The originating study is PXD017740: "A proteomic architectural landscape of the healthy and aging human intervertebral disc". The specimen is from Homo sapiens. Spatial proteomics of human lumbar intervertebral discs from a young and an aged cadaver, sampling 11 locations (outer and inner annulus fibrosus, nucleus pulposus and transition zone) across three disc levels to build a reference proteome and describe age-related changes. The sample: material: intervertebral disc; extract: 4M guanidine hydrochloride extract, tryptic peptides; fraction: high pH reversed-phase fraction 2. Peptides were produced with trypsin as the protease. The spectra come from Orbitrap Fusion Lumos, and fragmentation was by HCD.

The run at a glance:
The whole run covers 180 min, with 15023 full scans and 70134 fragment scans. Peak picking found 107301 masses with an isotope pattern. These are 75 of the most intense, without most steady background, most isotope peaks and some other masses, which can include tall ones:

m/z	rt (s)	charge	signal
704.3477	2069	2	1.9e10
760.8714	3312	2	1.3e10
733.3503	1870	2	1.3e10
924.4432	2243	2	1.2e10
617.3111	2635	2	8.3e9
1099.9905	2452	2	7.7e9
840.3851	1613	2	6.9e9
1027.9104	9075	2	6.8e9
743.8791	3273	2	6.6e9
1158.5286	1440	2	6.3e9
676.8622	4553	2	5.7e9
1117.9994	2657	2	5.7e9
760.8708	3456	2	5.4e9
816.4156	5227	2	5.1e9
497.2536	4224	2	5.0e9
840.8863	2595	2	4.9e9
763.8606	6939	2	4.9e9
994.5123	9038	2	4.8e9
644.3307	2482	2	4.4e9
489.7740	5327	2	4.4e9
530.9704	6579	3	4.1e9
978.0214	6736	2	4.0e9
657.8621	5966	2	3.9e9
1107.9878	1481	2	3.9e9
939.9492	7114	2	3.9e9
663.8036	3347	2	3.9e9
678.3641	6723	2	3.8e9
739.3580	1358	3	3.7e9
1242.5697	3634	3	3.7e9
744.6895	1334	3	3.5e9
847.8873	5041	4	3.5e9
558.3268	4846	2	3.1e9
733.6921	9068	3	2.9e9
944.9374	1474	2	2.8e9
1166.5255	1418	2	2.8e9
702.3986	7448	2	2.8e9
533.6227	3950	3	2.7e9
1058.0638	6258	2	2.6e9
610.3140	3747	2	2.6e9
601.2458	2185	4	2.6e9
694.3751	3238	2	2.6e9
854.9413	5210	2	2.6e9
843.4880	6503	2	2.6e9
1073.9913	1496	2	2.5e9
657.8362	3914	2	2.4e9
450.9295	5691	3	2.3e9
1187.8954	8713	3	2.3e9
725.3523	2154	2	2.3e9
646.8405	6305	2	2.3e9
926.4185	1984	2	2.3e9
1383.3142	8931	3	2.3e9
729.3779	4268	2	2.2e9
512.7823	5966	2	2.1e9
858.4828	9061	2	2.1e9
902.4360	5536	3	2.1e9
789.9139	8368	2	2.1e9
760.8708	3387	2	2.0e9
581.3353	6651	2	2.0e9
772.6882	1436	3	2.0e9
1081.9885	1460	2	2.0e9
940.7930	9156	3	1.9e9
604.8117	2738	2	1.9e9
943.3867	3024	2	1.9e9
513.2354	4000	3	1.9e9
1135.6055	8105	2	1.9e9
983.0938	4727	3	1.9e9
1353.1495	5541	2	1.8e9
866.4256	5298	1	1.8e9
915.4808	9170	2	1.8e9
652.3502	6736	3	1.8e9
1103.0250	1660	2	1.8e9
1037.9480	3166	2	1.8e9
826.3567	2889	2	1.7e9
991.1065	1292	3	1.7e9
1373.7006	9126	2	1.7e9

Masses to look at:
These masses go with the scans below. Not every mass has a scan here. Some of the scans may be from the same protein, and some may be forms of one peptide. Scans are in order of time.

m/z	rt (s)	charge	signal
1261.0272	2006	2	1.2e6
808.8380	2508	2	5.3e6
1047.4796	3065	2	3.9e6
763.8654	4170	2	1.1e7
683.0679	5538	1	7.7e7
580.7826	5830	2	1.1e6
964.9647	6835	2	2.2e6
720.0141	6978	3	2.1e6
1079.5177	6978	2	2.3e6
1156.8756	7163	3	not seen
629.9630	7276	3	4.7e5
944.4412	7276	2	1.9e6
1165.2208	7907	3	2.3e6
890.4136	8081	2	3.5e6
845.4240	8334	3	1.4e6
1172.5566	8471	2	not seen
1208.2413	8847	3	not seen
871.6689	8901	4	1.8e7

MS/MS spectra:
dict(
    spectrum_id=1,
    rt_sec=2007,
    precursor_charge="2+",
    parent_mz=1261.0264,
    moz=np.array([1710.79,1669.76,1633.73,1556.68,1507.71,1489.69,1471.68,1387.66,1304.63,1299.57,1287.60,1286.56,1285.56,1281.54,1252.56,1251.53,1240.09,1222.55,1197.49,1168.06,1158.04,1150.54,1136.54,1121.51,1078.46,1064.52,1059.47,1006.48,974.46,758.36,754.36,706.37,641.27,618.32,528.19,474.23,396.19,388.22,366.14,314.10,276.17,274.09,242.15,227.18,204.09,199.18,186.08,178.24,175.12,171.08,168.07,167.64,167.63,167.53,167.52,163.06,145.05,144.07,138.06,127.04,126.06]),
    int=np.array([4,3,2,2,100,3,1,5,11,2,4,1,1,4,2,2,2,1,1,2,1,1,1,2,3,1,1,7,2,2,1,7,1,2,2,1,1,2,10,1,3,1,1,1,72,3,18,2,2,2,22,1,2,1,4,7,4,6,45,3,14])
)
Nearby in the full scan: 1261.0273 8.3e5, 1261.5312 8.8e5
Peptide matches: {"ILC(+57.02)DNADN(+1216.42)ITR": "fairly confident"}
Protein: Peroxidasin homolog (PXDN, Q92626)
Fragment ions: 138.06 = HexNAc fragment, 144.07 = HexNAc fragment, 168.07 = HexNAc-2H2O, 175.12 = y1, 186.08 = HexNAc-H2O, 199.18 = a2, 204.09 = HexNAc, 227.18 = b2, 276.17 = y2, 366.14 = HexHexNAc, 528.19 = Hex2HexNAc, 618.32 = y5, 754.36 = Y1^2+, 1078.46 = y9, 1304.63 = Y0, 1507.71 = Y1, 1710.79 = Y2

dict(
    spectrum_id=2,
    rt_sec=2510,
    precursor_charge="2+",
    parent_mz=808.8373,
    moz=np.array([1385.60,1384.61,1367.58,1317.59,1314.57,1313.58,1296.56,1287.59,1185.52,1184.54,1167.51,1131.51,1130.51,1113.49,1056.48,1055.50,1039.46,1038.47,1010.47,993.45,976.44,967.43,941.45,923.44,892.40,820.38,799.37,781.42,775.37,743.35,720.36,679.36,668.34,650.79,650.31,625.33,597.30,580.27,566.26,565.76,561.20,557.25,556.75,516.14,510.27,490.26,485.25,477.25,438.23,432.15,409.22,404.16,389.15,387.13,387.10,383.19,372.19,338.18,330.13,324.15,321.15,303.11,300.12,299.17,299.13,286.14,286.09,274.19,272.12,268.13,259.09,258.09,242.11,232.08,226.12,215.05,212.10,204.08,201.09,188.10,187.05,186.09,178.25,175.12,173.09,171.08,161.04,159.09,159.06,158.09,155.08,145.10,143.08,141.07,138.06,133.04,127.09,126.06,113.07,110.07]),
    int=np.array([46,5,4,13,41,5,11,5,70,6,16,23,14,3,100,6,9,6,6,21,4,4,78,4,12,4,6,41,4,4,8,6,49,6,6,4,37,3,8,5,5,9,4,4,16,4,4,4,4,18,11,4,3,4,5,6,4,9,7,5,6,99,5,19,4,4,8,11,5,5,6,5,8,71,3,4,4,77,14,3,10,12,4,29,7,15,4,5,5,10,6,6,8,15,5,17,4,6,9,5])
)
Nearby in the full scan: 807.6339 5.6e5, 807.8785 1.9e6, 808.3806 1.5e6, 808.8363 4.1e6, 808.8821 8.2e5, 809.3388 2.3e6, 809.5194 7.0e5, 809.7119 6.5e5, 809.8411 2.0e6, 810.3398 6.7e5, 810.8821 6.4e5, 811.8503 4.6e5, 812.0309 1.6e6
Peptide matches: {"C(+57.02)AAEEN(+0.98)C(+57.02)LASTAYR": "confident"}
Protein: Protein-lysine 6-oxidase (LOX, P28300)
Fragment ions: 133.04 = a1, 143.08 = internal AA, 145.10 = internal TA-CO, 155.08 = internal TA-H2O, 158.09 = y1-NH3, 173.09 = internal TA, 175.12 = y1, 201.09 = internal AE, 204.08 = a2, 232.08 = b2, 259.09 = internal EE, 272.12 = internal AAE, 303.11 = b3, 321.15 = y2-NH3, 330.13 = internal AEE, 338.18 = y2, 389.15 = internal N(+0.98)C(+57.02)L, 404.16 = a4, 409.22 = y3, 432.15 = b4, 510.27 = y4, 561.20 = b5, 580.27 = y5-NH3, 597.30 = y5, 668.34 = y6, 781.42 = y7, 923.44 = y8-H2O, 941.45 = y8, 1038.47 = y9-H2O, 1039.46 = y9-NH3, 1056.48 = y9, 1167.51 = y10-H2O, 1185.52 = y10, 1296.56 = y11-H2O, 1314.57 = y11, 1367.58 = y12-H2O, 1385.60 = y12

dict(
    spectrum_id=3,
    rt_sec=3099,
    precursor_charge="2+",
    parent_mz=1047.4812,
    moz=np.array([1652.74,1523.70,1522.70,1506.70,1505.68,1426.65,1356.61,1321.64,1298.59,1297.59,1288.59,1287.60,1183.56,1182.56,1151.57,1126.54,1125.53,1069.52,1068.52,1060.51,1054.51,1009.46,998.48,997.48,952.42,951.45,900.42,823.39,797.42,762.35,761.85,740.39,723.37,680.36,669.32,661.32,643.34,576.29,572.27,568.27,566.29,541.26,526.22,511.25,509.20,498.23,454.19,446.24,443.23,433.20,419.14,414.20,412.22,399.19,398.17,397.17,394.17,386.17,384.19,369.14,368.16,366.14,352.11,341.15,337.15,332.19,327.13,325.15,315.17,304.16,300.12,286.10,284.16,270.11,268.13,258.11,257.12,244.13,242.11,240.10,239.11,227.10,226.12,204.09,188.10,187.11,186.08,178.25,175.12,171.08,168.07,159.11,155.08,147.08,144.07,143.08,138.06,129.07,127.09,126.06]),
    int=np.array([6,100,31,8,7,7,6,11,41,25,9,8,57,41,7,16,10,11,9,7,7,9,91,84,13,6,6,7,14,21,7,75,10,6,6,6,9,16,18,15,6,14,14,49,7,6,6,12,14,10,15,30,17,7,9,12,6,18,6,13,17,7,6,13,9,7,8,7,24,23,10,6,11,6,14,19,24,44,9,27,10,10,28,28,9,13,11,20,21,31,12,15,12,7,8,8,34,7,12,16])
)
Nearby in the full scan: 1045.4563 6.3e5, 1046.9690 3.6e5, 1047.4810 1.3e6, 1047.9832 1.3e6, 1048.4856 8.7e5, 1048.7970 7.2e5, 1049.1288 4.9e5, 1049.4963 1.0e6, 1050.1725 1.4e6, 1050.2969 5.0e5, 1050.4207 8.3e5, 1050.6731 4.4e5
Peptide matches: {"SVQQEPQN(+0.98)GGAPC(+57.02)PPLEER": "tentative"}
Protein: Somatomedin-B and thrombospondin type-1 domain-containing protein (SBSPON, Q8IVN8), if the peptide is right
Fragment ions: 159.11 = a2, 175.12 = y1, 187.11 = b2, 226.12 = internal GAP, 304.16 = y2, 315.17 = b3, 341.15 = internal PQN(+0.98), 368.16 = internal QQE-H2O, 386.17 = internal QQE, 398.17 = internal PQN(+0.98)G, 433.20 = y3, 443.23 = b4, 526.22 = internal PQN(+0.98)GGA, 572.27 = b5, 643.34 = y5, 669.32 = b6, 723.37 = y6-NH3, 740.39 = y6, 761.85 = y14^2+, 900.42 = y7, 997.48 = y8, 998.48 = y8 isotope, 1068.52 = y9, 1069.52 = y9 isotope, 1125.53 = y10, 1182.56 = y11, 1183.56 = y11 isotope, 1297.59 = y12, 1505.68 = y14-NH3, 1522.70 = y14

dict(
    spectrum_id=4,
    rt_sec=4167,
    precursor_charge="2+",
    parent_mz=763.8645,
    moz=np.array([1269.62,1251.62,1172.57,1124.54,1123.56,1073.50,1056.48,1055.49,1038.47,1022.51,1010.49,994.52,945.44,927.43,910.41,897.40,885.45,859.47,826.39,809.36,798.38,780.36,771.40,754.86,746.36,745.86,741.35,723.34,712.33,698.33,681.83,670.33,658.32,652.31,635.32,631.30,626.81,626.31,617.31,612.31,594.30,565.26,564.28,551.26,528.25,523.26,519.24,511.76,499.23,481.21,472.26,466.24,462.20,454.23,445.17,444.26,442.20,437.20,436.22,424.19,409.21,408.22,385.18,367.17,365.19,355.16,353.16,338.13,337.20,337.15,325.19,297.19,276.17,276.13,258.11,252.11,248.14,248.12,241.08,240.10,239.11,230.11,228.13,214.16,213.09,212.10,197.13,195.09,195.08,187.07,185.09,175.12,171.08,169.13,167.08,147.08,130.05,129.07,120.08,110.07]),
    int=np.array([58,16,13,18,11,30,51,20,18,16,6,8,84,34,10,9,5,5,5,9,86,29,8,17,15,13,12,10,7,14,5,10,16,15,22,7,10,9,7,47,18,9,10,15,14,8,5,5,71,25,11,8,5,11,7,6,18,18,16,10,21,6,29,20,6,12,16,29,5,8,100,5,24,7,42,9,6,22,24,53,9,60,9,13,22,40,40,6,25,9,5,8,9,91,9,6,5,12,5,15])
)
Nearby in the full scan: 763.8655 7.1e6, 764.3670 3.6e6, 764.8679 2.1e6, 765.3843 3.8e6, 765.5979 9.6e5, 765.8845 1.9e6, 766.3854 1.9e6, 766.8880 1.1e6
Peptide matches: {"QEPVQFGEIGGHTQ": "confident"}
Protein: Target of Nesh-SH3 (ABI3BP, Q7Z7G0)
Fragment ions: 110.07 = Imm-H, 120.08 = Imm-F, 129.07 = y1-H2O, 130.05 = y1-NH3, 147.08 = y1, 169.13 = internal PV-CO, 187.07 = internal GE, 195.09 = internal GH, 197.13 = internal PV, 228.13 = internal VQ, 230.11 = a2, 239.11 = internal HT, 240.10 = b2-H2O, 241.08 = b2-NH3, 248.12 = y2, 248.14 = internal QF-CO, 252.11 = internal GGH, 258.11 = b2, 276.13 = internal QF, 325.19 = internal PVQ, 337.15 = b3-H2O, 338.13 = b3-NH3, 353.16 = internal GGHT, 355.16 = b3, 365.19 = internal IGGH, 367.17 = y3-H2O, 385.18 = y3, 424.19 = y4-H2O, 436.22 = b4-H2O, 437.20 = b4-NH3, 442.20 = y4, 454.23 = b4, 462.20 = internal QFGE, 472.26 = internal PVQF, 481.21 = y5-H2O, 499.23 = y5, 528.25 = y10-H2O^2+, 564.28 = b5-H2O, 565.26 = b5-NH3, 594.30 = y6-H2O, 612.31 = y6, 626.31 = y12-H2O^2+, 626.81 = y12-NH3^2+, 631.30 = b12-H2O^2+, 635.32 = y12^2+, 658.32 = internal PVQFGE, 681.83 = b13-H2O^2+, 712.33 = b6-NH3, 723.34 = y7-H2O, 741.35 = y7, 754.86 = precursor-H2O^2+, 780.36 = y8-H2O, 798.38 = y8, 897.40 = b8-H2O, 927.43 = y9-H2O, 945.44 = y9, 1010.49 = b9-H2O, 1055.49 = y10-H2O, 1056.48 = y10-NH3, 1073.50 = y10, 1124.54 = b11-H2O, 1172.57 = y11, 1251.62 = y12-H2O, 1269.62 = y12

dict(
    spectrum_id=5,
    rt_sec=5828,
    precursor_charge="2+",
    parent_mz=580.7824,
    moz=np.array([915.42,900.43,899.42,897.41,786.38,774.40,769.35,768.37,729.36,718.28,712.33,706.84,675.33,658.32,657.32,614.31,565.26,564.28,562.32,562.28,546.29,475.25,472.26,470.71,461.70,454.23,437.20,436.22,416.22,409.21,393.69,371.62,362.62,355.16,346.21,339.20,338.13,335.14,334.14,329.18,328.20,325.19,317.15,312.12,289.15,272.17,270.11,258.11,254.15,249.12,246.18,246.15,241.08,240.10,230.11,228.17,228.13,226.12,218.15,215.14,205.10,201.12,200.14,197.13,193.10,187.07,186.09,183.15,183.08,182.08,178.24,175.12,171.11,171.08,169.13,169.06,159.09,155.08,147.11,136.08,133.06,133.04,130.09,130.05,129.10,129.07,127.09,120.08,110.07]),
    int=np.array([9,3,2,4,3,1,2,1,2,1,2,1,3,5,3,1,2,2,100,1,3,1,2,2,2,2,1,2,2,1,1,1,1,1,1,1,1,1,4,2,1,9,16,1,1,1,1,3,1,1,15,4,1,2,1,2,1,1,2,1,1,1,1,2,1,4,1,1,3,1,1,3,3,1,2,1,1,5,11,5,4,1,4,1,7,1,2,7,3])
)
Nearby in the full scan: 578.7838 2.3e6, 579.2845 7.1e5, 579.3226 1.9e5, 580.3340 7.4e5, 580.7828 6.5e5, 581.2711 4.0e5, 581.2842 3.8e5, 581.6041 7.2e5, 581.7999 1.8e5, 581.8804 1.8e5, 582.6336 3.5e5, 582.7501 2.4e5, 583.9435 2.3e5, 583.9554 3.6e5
Against scan 4, this peptide measures about 366.16 Da lighter. Shared peaks include scan 4's b2, b3 and b4. Moved by the same mass: that scan's y5 to 133.06 (y2 here), y6 to 246.15 (y3 here).
Peptide matches: {"QEPVQFGEIGG": "confident"}
Protein: Target of Nesh-SH3 (ABI3BP, Q7Z7G0)
Fragment ions: 120.08 = Imm-F, 133.06 = y2, 228.13 = y3-H2O, 230.11 = a2, 240.10 = b2-H2O, 241.08 = b2-NH3, 246.15 = y3, 258.11 = b2, 338.13 = b3-NH3, 355.16 = b3, 436.22 = b4-H2O, 437.20 = b4-NH3, 454.23 = b4, 564.28 = b5-H2O, 565.26 = b5-NH3, 712.33 = b6-NH3, 729.36 = b6, 768.37 = b7-H2O, 769.35 = b7-NH3, 786.38 = b7, 897.41 = b8-H2O, 915.42 = b8

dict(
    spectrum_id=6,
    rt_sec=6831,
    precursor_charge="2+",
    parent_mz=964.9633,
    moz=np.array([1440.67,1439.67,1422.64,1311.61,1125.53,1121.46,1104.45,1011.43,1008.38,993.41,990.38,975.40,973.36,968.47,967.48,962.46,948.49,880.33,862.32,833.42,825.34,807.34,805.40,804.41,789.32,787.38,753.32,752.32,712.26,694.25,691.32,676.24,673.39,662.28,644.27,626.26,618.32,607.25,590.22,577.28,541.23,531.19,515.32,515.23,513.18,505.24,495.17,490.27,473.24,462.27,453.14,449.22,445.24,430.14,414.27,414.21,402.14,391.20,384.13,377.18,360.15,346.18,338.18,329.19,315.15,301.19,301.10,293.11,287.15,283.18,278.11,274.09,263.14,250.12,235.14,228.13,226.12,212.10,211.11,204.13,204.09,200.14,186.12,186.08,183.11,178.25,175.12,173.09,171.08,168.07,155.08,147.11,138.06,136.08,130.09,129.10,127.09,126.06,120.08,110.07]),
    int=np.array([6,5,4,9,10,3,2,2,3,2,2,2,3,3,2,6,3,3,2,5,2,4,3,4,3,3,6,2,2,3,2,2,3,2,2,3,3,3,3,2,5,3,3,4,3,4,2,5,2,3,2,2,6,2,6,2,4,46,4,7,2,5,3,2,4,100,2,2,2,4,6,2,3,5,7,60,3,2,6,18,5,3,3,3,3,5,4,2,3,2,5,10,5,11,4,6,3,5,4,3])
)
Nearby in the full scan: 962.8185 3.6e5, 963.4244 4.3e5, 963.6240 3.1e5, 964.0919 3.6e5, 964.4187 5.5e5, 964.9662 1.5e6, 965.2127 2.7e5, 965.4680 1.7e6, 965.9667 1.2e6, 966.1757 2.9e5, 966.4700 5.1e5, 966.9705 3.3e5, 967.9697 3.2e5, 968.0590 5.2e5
Peptide matches: {"INYVQWYEC(+57.02)GTTIPGK": "confident"}
Protein: Target of Nesh-SH3 (ABI3BP, Q7Z7G0)
Fragment ions: 127.09 = internal PG-CO, 129.10 = y1-H2O, 130.09 = y1-NH3, 136.08 = Imm-Y, 147.11 = y1, 155.08 = internal PG, 186.12 = y2-H2O, 200.14 = a2, 204.13 = y2, 211.11 = b2-NH3, 228.13 = b2, 235.14 = internal YV-CO, 250.12 = internal NY-CO, 263.14 = internal YV, 278.11 = internal NY, 283.18 = y3-H2O, 287.15 = internal QW-CO, 293.11 = internal YE, 301.19 = y3, 315.15 = internal QW, 377.18 = internal NYV, 391.20 = b3, 414.21 = internal VQW, 414.27 = y4, 453.14 = internal YEC(+57.02), 462.27 = a4, 473.24 = b4-NH3, 490.27 = b4, 505.24 = internal NYVQ, 515.32 = y5, 577.28 = internal YVQW, 607.25 = internal QWYE, 618.32 = b5, 673.39 = y7, 787.38 = b6-NH3, 804.41 = b6, 833.42 = y8, 962.46 = y9, 1125.53 = y10, 1311.61 = y11, 1422.64 = y12-NH3, 1439.67 = y12, 1440.67 = y12 isotope

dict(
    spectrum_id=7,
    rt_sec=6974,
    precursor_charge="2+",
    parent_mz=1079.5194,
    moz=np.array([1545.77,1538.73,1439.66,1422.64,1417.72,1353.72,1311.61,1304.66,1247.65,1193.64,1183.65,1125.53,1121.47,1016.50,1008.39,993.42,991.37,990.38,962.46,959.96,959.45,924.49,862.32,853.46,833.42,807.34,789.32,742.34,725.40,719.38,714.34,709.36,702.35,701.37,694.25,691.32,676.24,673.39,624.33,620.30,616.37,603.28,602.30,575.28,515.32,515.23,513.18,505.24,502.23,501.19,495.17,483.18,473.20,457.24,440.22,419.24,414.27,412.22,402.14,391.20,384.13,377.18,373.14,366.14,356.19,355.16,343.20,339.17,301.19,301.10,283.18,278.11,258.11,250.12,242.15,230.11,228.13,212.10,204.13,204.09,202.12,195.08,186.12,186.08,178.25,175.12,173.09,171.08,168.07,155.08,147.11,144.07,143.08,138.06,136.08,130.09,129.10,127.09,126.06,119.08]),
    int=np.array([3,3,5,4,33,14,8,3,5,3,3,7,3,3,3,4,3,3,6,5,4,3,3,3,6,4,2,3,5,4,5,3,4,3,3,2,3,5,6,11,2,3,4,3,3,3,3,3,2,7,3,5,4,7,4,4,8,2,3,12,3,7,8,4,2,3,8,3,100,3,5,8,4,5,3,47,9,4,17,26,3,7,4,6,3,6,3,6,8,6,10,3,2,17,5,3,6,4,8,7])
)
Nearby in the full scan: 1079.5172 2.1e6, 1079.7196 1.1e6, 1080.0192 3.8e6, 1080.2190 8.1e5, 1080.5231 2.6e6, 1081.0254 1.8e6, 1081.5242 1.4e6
Relative to scan 6, this peptide measures about 229.11 Da heavier. The peaks in common include scan 6's y4, y5, y7, y8, y9, y10, y11 and y12. Shifted by that mass: scan 6's b2 to 457.24 (b4 here), b3 to 620.30 (b5 here), b4 to 719.38 (b6 here).
Peptide matches: {"TQINYVQWYEC(+57.02)GTTIPGK": "confident"}
Protein: Target of Nesh-SH3 (ABI3BP, Q7Z7G0)
Fragment ions: 127.09 = internal PG-CO, 129.10 = y1-H2O, 130.09 = y1-NH3, 136.08 = Imm-Y, 147.11 = y1, 155.08 = internal PG, 186.12 = y2-H2O, 202.12 = a2, 204.13 = y2, 212.10 = b2-H2O, 228.13 = internal IN, 230.11 = b2, 242.15 = internal QI, 250.12 = internal NY-CO, 278.11 = internal NY, 283.18 = y3-H2O, 301.19 = y3, 343.20 = b3, 356.19 = internal QIN, 377.18 = internal NYV, 391.20 = internal INY, 414.27 = y4, 440.22 = b4-NH3, 457.24 = b4, 505.24 = internal NYVQ, 515.32 = y5, 602.30 = b5-H2O, 603.28 = b5-NH3, 616.37 = y6, 620.30 = b5, 673.39 = y7, 701.37 = b6-H2O, 702.35 = b6-NH3, 719.38 = b6, 833.42 = y8, 962.46 = y9, 1125.53 = y10, 1311.61 = y11, 1422.64 = y12-NH3, 1439.66 = y12, 1538.73 = y13

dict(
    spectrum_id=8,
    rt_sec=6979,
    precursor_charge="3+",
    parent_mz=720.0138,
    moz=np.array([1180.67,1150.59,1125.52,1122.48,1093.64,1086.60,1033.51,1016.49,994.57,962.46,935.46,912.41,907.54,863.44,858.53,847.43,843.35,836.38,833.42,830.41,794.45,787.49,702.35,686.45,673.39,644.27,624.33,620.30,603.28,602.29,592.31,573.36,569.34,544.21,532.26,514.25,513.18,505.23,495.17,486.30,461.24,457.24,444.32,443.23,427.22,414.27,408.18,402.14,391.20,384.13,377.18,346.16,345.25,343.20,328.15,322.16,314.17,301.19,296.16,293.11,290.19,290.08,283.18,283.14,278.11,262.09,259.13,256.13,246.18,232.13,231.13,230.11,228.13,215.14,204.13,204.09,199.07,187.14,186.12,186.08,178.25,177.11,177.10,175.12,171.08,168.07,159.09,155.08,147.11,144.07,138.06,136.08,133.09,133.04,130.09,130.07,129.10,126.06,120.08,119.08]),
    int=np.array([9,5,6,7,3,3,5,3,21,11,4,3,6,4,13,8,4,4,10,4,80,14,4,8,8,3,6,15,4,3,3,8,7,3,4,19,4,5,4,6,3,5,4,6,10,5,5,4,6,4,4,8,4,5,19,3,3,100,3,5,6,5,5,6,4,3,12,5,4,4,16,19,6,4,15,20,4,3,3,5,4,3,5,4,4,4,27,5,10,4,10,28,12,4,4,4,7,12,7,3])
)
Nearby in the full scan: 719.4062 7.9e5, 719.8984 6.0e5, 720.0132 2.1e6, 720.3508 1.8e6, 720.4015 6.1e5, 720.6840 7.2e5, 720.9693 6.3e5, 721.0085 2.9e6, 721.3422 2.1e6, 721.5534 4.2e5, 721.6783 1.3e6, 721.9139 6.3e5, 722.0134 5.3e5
Same neutral mass as scan 7, in a different charge state and at about the same time. Shared peaks include that scan's y1, y2, y3, y4, y7, y8, y9 and y10.
Peptide matches: {"TQINYVQWYEC(+57.02)GTTIPGK": "confident"}
Protein: Target of Nesh-SH3 (ABI3BP, Q7Z7G0)
Fragment ions: 129.10 = y1-H2O, 130.09 = y1-NH3, 133.04 = Imm-C(cam), 136.08 = Imm-Y, 147.11 = y1, 159.09 = Imm-W, 186.12 = y2-H2O, 204.13 = y2, 230.11 = b2, 283.18 = y3-H2O, 301.19 = y3, 343.20 = b3, 377.18 = internal NYV, 391.20 = internal INY, 414.27 = y4, 457.24 = b4, 602.29 = b5-H2O, 603.28 = b5-NH3, 620.30 = b5, 673.39 = y7, 702.35 = b6-NH3, 830.41 = b7-NH3, 833.42 = y8, 847.43 = b7, 962.46 = y9, 1016.49 = b8-NH3, 1033.51 = b8, 1125.52 = y10

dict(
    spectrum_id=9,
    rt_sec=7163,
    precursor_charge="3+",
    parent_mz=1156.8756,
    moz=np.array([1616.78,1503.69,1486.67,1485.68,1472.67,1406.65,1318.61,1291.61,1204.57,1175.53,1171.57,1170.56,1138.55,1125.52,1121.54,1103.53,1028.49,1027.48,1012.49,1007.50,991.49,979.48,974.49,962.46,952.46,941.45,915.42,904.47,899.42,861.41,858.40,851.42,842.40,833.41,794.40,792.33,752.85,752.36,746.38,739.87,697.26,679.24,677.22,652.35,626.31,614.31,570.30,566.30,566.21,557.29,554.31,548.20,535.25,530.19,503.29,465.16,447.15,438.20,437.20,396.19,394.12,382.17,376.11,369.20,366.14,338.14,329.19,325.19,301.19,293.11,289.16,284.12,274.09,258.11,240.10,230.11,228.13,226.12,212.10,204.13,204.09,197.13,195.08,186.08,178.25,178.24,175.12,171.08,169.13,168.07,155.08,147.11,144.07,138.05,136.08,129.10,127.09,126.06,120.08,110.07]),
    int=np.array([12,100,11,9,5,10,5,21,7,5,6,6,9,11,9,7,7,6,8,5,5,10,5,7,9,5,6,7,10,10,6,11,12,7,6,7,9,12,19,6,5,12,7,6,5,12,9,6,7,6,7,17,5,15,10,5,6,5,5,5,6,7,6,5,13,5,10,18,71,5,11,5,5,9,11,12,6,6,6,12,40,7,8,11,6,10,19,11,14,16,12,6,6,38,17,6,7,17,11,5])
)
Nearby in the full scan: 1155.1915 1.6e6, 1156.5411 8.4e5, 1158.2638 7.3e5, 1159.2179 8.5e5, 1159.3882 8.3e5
Peptide matches: {"QEPVQFGEIGGHTQINYVQW(+31.99)YEC(+57.02)GTTIPGK": "doubtful"}
Protein: Target of Nesh-SH3 (ABI3BP, Q7Z7G0), if the peptide is right
Fragment ions: 110.07 = Imm-H, 120.08 = Imm-F, 129.10 = y1-H2O, 136.08 = Imm-Y, 147.11 = y1, 204.13 = y2, 228.13 = internal IGG, 230.11 = a2, 240.10 = b2-H2O, 258.11 = b2, 301.19 = y3, 325.19 = internal PVQ, 338.14 = b3-NH3, 437.20 = b4-NH3, 833.41 = y8, 858.40 = y14-H2O^2+, 915.42 = b8, 941.45 = b17-NH3^2+, 962.46 = y9, 1028.49 = b9, 1125.52 = y10, 1318.61 = b22^2+

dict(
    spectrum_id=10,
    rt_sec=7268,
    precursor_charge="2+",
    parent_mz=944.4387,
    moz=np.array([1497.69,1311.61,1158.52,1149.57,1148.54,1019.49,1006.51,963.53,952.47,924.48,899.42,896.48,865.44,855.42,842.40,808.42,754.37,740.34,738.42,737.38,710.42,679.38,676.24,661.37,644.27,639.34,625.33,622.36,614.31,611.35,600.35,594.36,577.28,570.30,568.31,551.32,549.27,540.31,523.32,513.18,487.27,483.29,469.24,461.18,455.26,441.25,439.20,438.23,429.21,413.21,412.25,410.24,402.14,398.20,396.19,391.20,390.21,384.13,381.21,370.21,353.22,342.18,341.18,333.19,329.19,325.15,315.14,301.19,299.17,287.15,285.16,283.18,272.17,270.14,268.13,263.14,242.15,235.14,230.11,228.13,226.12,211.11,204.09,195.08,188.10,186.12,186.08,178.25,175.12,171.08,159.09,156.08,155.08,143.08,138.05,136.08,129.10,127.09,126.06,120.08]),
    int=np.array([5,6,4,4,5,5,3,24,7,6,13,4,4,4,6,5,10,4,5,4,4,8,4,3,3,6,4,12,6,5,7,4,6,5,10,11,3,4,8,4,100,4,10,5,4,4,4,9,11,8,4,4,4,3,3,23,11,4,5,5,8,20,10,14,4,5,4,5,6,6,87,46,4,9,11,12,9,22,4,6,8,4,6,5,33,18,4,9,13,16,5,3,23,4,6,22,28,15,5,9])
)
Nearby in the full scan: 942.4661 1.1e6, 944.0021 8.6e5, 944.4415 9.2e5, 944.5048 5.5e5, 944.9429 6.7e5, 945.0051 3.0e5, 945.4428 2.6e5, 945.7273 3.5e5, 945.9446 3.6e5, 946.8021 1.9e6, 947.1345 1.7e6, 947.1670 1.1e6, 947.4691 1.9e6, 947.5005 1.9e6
Peptide matches: {"YVQWYEC(+57.02)GTTIPGKW": "confident"}
Protein: Target of Nesh-SH3 (ABI3BP, Q7Z7G0)
Fragment ions: 136.08 = Imm-Y, 159.09 = Imm-W, 235.14 = a2, 263.14 = b2, 283.18 = internal PGK, 333.19 = y2, 390.21 = y3, 391.20 = b3, 487.27 = y4, 577.28 = b4, 600.35 = y5, 740.34 = b5, 842.40 = b14^2+, 1019.49 = y9, 1148.54 = y10, 1311.61 = y11, 1497.69 = y12

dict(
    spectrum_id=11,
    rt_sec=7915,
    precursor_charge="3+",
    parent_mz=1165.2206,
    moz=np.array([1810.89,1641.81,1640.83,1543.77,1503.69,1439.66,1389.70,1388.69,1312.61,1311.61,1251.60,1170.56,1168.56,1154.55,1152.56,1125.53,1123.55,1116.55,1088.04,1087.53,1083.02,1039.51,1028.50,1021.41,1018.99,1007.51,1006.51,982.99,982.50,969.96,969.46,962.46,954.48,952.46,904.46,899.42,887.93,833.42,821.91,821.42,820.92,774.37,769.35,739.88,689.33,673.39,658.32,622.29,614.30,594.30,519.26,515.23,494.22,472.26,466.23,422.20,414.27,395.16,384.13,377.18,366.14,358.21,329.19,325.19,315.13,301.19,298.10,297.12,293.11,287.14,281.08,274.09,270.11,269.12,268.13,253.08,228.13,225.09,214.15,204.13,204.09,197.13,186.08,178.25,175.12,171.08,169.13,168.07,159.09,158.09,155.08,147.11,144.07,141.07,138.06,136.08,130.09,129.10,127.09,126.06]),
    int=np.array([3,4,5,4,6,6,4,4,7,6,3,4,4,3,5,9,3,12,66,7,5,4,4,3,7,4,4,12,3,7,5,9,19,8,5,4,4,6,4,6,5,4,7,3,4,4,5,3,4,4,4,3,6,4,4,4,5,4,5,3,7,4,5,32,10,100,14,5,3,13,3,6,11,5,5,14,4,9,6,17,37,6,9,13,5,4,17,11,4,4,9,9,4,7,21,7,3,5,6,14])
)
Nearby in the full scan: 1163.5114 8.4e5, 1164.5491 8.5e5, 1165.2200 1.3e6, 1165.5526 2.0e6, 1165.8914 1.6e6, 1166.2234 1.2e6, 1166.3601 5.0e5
Peptide matches: {"QE(+57.02)PVQFGEIGGHTQINYVQWYEC(+57.02)GTTIPGK": "doubtful", "(+57.02)-QEPVQFGEIGGHTQINYVQWYEC(+57.02)GTTIPGK": "doubtful"}
Protein: Target of Nesh-SH3 (ABI3BP, Q7Z7G0), if the peptide is right
Fragment ions, assuming the first: 129.10 = y1-H2O, 130.09 = y1-NH3, 136.08 = Imm-Y, 147.11 = y1, 159.09 = Imm-W, 204.13 = y2, 228.13 = internal IGG, 287.14 = a2, 297.12 = b2-H2O, 298.10 = b2-NH3, 301.19 = y3, 315.13 = b2, 325.19 = internal PVQ, 377.18 = internal NYV, 395.16 = b3-NH3, 414.27 = y4, 472.26 = internal PVQF, 494.22 = b4-NH3, 519.26 = internal QINY, 622.29 = b5-NH3, 658.32 = internal PVQFGE, 673.39 = y7, 769.35 = b6-NH3, 774.37 = b14-H2O^2+, 833.42 = y8, 887.93 = b16-H2O^2+, 899.42 = y15-H2O^2+, 962.46 = y9, 969.46 = b17-H2O^2+, 969.96 = b17-NH3^2+, 1018.99 = b18-H2O^2+, 1083.02 = b19-H2O^2+, 1125.53 = y10, 1311.61 = y11, 1312.61 = y11 isotope, 1439.66 = y12

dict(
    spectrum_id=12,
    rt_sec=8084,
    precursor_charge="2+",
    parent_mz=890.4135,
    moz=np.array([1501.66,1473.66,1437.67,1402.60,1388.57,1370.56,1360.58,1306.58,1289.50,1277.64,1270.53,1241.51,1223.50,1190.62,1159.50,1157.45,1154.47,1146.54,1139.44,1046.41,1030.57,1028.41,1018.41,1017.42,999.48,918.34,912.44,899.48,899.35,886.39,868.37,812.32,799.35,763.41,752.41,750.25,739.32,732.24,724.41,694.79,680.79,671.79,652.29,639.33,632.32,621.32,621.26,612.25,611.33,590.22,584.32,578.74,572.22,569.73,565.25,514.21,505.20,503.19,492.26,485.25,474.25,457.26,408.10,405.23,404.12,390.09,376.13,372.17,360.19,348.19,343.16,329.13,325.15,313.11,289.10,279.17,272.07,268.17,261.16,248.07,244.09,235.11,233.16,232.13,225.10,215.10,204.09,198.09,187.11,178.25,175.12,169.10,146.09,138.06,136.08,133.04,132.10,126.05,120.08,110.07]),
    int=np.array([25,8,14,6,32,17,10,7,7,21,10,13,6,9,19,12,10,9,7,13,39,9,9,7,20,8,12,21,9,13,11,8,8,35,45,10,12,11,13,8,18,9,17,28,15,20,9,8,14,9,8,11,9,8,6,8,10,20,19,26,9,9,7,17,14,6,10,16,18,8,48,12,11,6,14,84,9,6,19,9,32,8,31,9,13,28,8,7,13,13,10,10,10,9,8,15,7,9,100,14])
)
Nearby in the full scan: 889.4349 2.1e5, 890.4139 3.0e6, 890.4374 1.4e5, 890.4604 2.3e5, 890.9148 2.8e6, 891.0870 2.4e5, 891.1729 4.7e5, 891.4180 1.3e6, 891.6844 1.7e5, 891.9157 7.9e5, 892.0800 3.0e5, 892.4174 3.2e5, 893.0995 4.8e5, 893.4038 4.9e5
Peptide matches: {"VDQC(+57.02)SC(+57.02)PAVHSFIFI": "confident"}
Protein: Somatomedin-B and thrombospondin type-1 domain-containing protein (SBSPON, Q8IVN8)
Fragment ions: 110.07 = Imm-H, 120.08 = Imm-F, 132.10 = y1, 133.04 = Imm-C(cam), 169.10 = internal PA, 187.11 = a2, 215.10 = b2, 225.10 = internal HS, 235.11 = internal SF, 244.09 = internal DQ, 248.07 = internal C(+57.02)S, 261.16 = y2-H2O, 268.17 = internal PAV, 279.17 = y2, 289.10 = internal QC(+57.02), 325.15 = b3-H2O, 329.13 = internal C(+57.02)PA, 343.16 = b3, 348.19 = internal SFI, 372.17 = internal HSF, 376.13 = internal QC(+57.02)S, 390.09 = internal C(+57.02)SC(+57.02)-H2O, 404.12 = internal DQC(+57.02), 405.23 = internal PAVH, 408.10 = internal C(+57.02)SC(+57.02), 485.25 = internal HSFI, 492.26 = internal PAVHS, 503.19 = b4, 572.22 = b5-H2O, 590.22 = b5, 612.25 = b11-H2O^2+, 621.26 = b11^2+, 639.33 = y11^2+, 694.79 = b12^2+, 732.24 = b6-H2O, 750.25 = b6, 763.41 = y6, 918.34 = b8, 1017.42 = b9, 1018.41 = b9 isotope, 1030.57 = y9, 1154.47 = b10, 1223.50 = b11-H2O, 1241.51 = b11, 1277.64 = y11, 1360.58 = a12, 1370.56 = b12-H2O, 1388.57 = b12, 1437.67 = y12, 1473.66 = a13, 1501.66 = b13

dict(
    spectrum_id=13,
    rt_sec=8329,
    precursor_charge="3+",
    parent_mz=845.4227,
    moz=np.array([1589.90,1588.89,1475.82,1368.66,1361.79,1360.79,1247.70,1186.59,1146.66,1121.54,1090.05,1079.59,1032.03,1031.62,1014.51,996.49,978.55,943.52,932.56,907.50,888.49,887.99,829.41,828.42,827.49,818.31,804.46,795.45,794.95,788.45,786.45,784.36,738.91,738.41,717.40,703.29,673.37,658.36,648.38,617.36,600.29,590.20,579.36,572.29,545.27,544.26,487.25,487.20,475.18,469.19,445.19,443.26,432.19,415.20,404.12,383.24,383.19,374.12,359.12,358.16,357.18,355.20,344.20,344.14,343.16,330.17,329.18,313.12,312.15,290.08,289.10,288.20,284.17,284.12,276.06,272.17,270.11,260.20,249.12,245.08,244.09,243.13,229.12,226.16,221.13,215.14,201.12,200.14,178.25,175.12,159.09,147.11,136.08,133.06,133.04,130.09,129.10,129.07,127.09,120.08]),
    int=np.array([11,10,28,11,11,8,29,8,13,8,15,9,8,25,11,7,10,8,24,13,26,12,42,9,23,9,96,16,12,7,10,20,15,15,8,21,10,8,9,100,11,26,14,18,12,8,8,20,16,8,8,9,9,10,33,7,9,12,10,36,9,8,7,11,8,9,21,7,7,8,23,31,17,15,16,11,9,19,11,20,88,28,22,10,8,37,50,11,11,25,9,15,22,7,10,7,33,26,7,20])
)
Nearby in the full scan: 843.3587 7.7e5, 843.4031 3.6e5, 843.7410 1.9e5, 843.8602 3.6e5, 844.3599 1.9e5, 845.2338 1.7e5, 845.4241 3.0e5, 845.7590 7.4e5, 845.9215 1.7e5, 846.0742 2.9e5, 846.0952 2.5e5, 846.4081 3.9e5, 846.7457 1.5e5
Peptide matches: {"GADIDC(+57.02)QWIDITDVKPGNYILK": "confident"}
Protein: Protein-lysine 6-oxidase (LOX, P28300)
Fragment ions: 129.07 = b2, 129.10 = y1-H2O, 130.09 = y1-NH3, 133.04 = Imm-C(cam), 136.08 = Imm-Y, 147.11 = y1, 159.09 = Imm-W, 244.09 = b3, 260.20 = y2, 312.15 = internal DIT-H2O, 329.18 = a4, 330.17 = internal DIT, 344.14 = internal DID, 357.18 = b4, 404.12 = internal DC(+57.02)Q, 415.20 = internal WID, 432.19 = internal PGNY, 445.19 = internal DITD, 475.18 = internal C(+57.02)QW, 545.27 = internal PGNYI, 590.20 = internal DC(+57.02)QW, 658.36 = internal PGNYIL, 738.41 = y13^2+, 738.91 = y13^2+ isotope, 794.95 = y14^2+, 795.45 = y14^2+ isotope, 804.46 = y7, 887.99 = y15^2+, 888.49 = y15^2+ isotope, 932.56 = y8, 943.52 = y16-NH3^2+, 1031.62 = y9, 1032.03 = y17^2+, 1146.66 = y10, 1247.70 = y11, 1360.79 = y12, 1361.79 = y12 isotope, 1475.82 = y13, 1588.89 = y14, 1589.90 = y14 isotope

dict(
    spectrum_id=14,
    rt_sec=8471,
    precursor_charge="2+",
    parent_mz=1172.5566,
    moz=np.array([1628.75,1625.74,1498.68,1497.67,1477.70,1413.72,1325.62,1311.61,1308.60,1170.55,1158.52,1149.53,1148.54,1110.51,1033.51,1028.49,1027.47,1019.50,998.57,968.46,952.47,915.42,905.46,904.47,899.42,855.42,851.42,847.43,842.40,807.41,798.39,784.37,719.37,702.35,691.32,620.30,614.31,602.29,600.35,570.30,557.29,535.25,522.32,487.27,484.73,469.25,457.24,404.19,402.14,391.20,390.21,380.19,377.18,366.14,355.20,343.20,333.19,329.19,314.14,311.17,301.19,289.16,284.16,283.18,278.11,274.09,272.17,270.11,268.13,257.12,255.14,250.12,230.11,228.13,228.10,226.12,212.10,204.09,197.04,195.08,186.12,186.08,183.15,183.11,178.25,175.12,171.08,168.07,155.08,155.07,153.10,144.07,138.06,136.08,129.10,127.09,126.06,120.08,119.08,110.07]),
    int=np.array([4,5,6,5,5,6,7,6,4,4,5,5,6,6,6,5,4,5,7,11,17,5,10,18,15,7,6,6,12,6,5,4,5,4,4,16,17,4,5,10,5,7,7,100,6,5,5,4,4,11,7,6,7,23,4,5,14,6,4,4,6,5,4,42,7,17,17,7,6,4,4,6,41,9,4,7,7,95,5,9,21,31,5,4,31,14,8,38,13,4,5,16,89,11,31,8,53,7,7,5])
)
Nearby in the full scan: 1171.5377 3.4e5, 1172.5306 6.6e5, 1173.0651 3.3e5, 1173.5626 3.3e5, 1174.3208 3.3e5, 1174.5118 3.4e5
Compared with scan 7, the neutral mass is about 186.07 Da heavier. The peaks in common include that scan's b2, b3, b4, b5 and b6. Moved by the same mass: scan 7's y1 to 333.19 (y2 here), y2 to 390.21 (y3 here), y3 to 487.27 (y4 here), y4 to 600.35 (y5 here), y8 to 1019.50 (y9 here).
Peptide matches: {"TQINYVQWYEC(+57.02)GTTIPGKW": "confident"}
Protein: Target of Nesh-SH3 (ABI3BP, Q7Z7G0)
Fragment ions: 136.08 = Imm-Y, 212.10 = b2-H2O, 230.11 = b2, 283.18 = internal PGK, 333.19 = y2, 343.20 = b3, 377.18 = internal NYV, 390.21 = y3, 391.20 = internal INY, 457.24 = b4, 469.25 = y4-H2O, 487.27 = y4, 600.35 = y5, 602.29 = b5-H2O, 620.30 = b5, 702.35 = b6-NH3, 719.37 = b6, 847.43 = b7, 1019.50 = y9, 1033.51 = b8, 1148.54 = y10, 1308.60 = b10-NH3, 1311.61 = y11, 1325.62 = b10, 1497.67 = y12, 1498.68 = y12 isotope, 1625.74 = y13

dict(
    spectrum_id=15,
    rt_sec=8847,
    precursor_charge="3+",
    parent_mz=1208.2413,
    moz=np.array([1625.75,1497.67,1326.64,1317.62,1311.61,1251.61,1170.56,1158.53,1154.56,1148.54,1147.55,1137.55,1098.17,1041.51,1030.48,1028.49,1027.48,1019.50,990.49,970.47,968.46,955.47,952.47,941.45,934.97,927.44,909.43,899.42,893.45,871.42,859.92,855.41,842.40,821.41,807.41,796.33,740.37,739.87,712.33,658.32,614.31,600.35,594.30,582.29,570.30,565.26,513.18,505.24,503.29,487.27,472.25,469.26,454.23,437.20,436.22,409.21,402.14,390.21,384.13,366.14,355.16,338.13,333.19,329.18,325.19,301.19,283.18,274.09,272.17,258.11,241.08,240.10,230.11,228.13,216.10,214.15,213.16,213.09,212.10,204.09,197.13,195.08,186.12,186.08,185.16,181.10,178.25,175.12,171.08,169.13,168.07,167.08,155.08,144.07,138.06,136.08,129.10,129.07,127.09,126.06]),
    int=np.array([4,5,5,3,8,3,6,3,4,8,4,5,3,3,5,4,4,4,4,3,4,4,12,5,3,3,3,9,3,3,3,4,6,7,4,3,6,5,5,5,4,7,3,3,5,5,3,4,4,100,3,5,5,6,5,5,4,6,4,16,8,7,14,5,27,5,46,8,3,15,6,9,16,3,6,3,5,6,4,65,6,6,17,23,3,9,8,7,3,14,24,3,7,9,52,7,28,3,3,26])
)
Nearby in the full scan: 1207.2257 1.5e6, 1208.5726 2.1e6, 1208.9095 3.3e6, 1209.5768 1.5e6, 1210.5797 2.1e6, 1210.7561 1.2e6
Relative to scan 14, the neutral mass is about 1278.60 Da heavier. The peaks in common include scan 14's y3, y4, y5, y9, y10, y11, y12 and y13.
Peptide matches: {"QEPVQFGEIGGHTQINYVQWYEC(+57.02)GTTIPGKW": "fairly confident"}
Protein: Target of Nesh-SH3 (ABI3BP, Q7Z7G0)
Fragment ions: 136.08 = Imm-Y, 228.13 = internal IGG, 230.11 = a2, 240.10 = b2-H2O, 241.08 = b2-NH3, 258.11 = b2, 283.18 = internal PGK, 325.19 = internal PVQ, 333.19 = y2, 338.13 = b3-NH3, 355.16 = b3, 390.21 = y3, 436.22 = b4-H2O, 437.20 = b4-NH3, 454.23 = b4, 469.26 = y4-H2O, 472.25 = internal PVQF, 487.27 = y4, 505.24 = internal NYVQ, 565.26 = b5-NH3, 582.29 = b5, 600.35 = y5, 658.32 = internal PVQFGE, 712.33 = b6-NH3, 859.92 = b16-NH3^2+, 941.45 = b17-NH3^2+, 990.49 = b18-H2O^2+, 1019.50 = y9, 1028.49 = b9, 1147.55 = b20-H2O^2+, 1148.54 = y10, 1311.61 = y11, 1497.67 = y12, 1625.75 = y13

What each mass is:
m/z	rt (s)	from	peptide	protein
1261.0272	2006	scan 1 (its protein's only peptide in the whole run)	ILC(+57.02)DNADN(+1216.42)ITR	PXDN (rests on one peptide)
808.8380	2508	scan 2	C(+57.02)AAEEN(+0.98)C(+57.02)LASTAYR	LOX
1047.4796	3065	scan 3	SVQQEPQN(+0.98)GGAPC(+57.02)PPLEER (uncertain)	SBSPON, if the peptide is right
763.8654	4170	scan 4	QEPVQFGEIGGHTQ	ABI3BP
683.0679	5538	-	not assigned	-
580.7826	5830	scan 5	QEPVQFGEIGG	ABI3BP
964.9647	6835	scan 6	INYVQWYEC(+57.02)GTTIPGK	ABI3BP
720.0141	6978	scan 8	TQINYVQWYEC(+57.02)GTTIPGK	ABI3BP
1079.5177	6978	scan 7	TQINYVQWYEC(+57.02)GTTIPGK	ABI3BP
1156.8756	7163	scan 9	QEPVQFGEIGGHTQINYVQW(+31.99)YEC(+57.02)GTTIPGK (only a guess)	ABI3BP, if the peptide is right
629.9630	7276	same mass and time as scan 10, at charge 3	YVQWYEC(+57.02)GTTIPGKW	ABI3BP
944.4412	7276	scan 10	YVQWYEC(+57.02)GTTIPGKW	ABI3BP
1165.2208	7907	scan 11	QE(+57.02)PVQFGEIGGHTQINYVQWYEC(+57.02)GTTIPGK (only a guess)	ABI3BP, if the peptide is right
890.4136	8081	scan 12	VDQC(+57.02)SC(+57.02)PAVHSFIFI	SBSPON
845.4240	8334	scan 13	GADIDC(+57.02)QWIDITDVKPGNYILK	LOX
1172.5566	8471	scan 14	TQINYVQWYEC(+57.02)GTTIPGKW	ABI3BP
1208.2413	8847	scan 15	QEPVQFGEIGGHTQINYVQWYEC(+57.02)GTTIPGKW	ABI3BP
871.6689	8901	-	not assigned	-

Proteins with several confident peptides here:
- Scans 2 and 13: 2 peptides of Protein-lysine 6-oxidase (LOX, P28300). These scans cover residues 238-251 and 356-377 of its 417 residues.
- Scans 4, 5, 6, 7, 8, 10, 14 and 15: 7 peptides of Target of Nesh-SH3 (ABI3BP, Q7Z7G0). These scans cover residues 1038-1068 of its 1068 residues. Scans 9 and 11 may belong here too.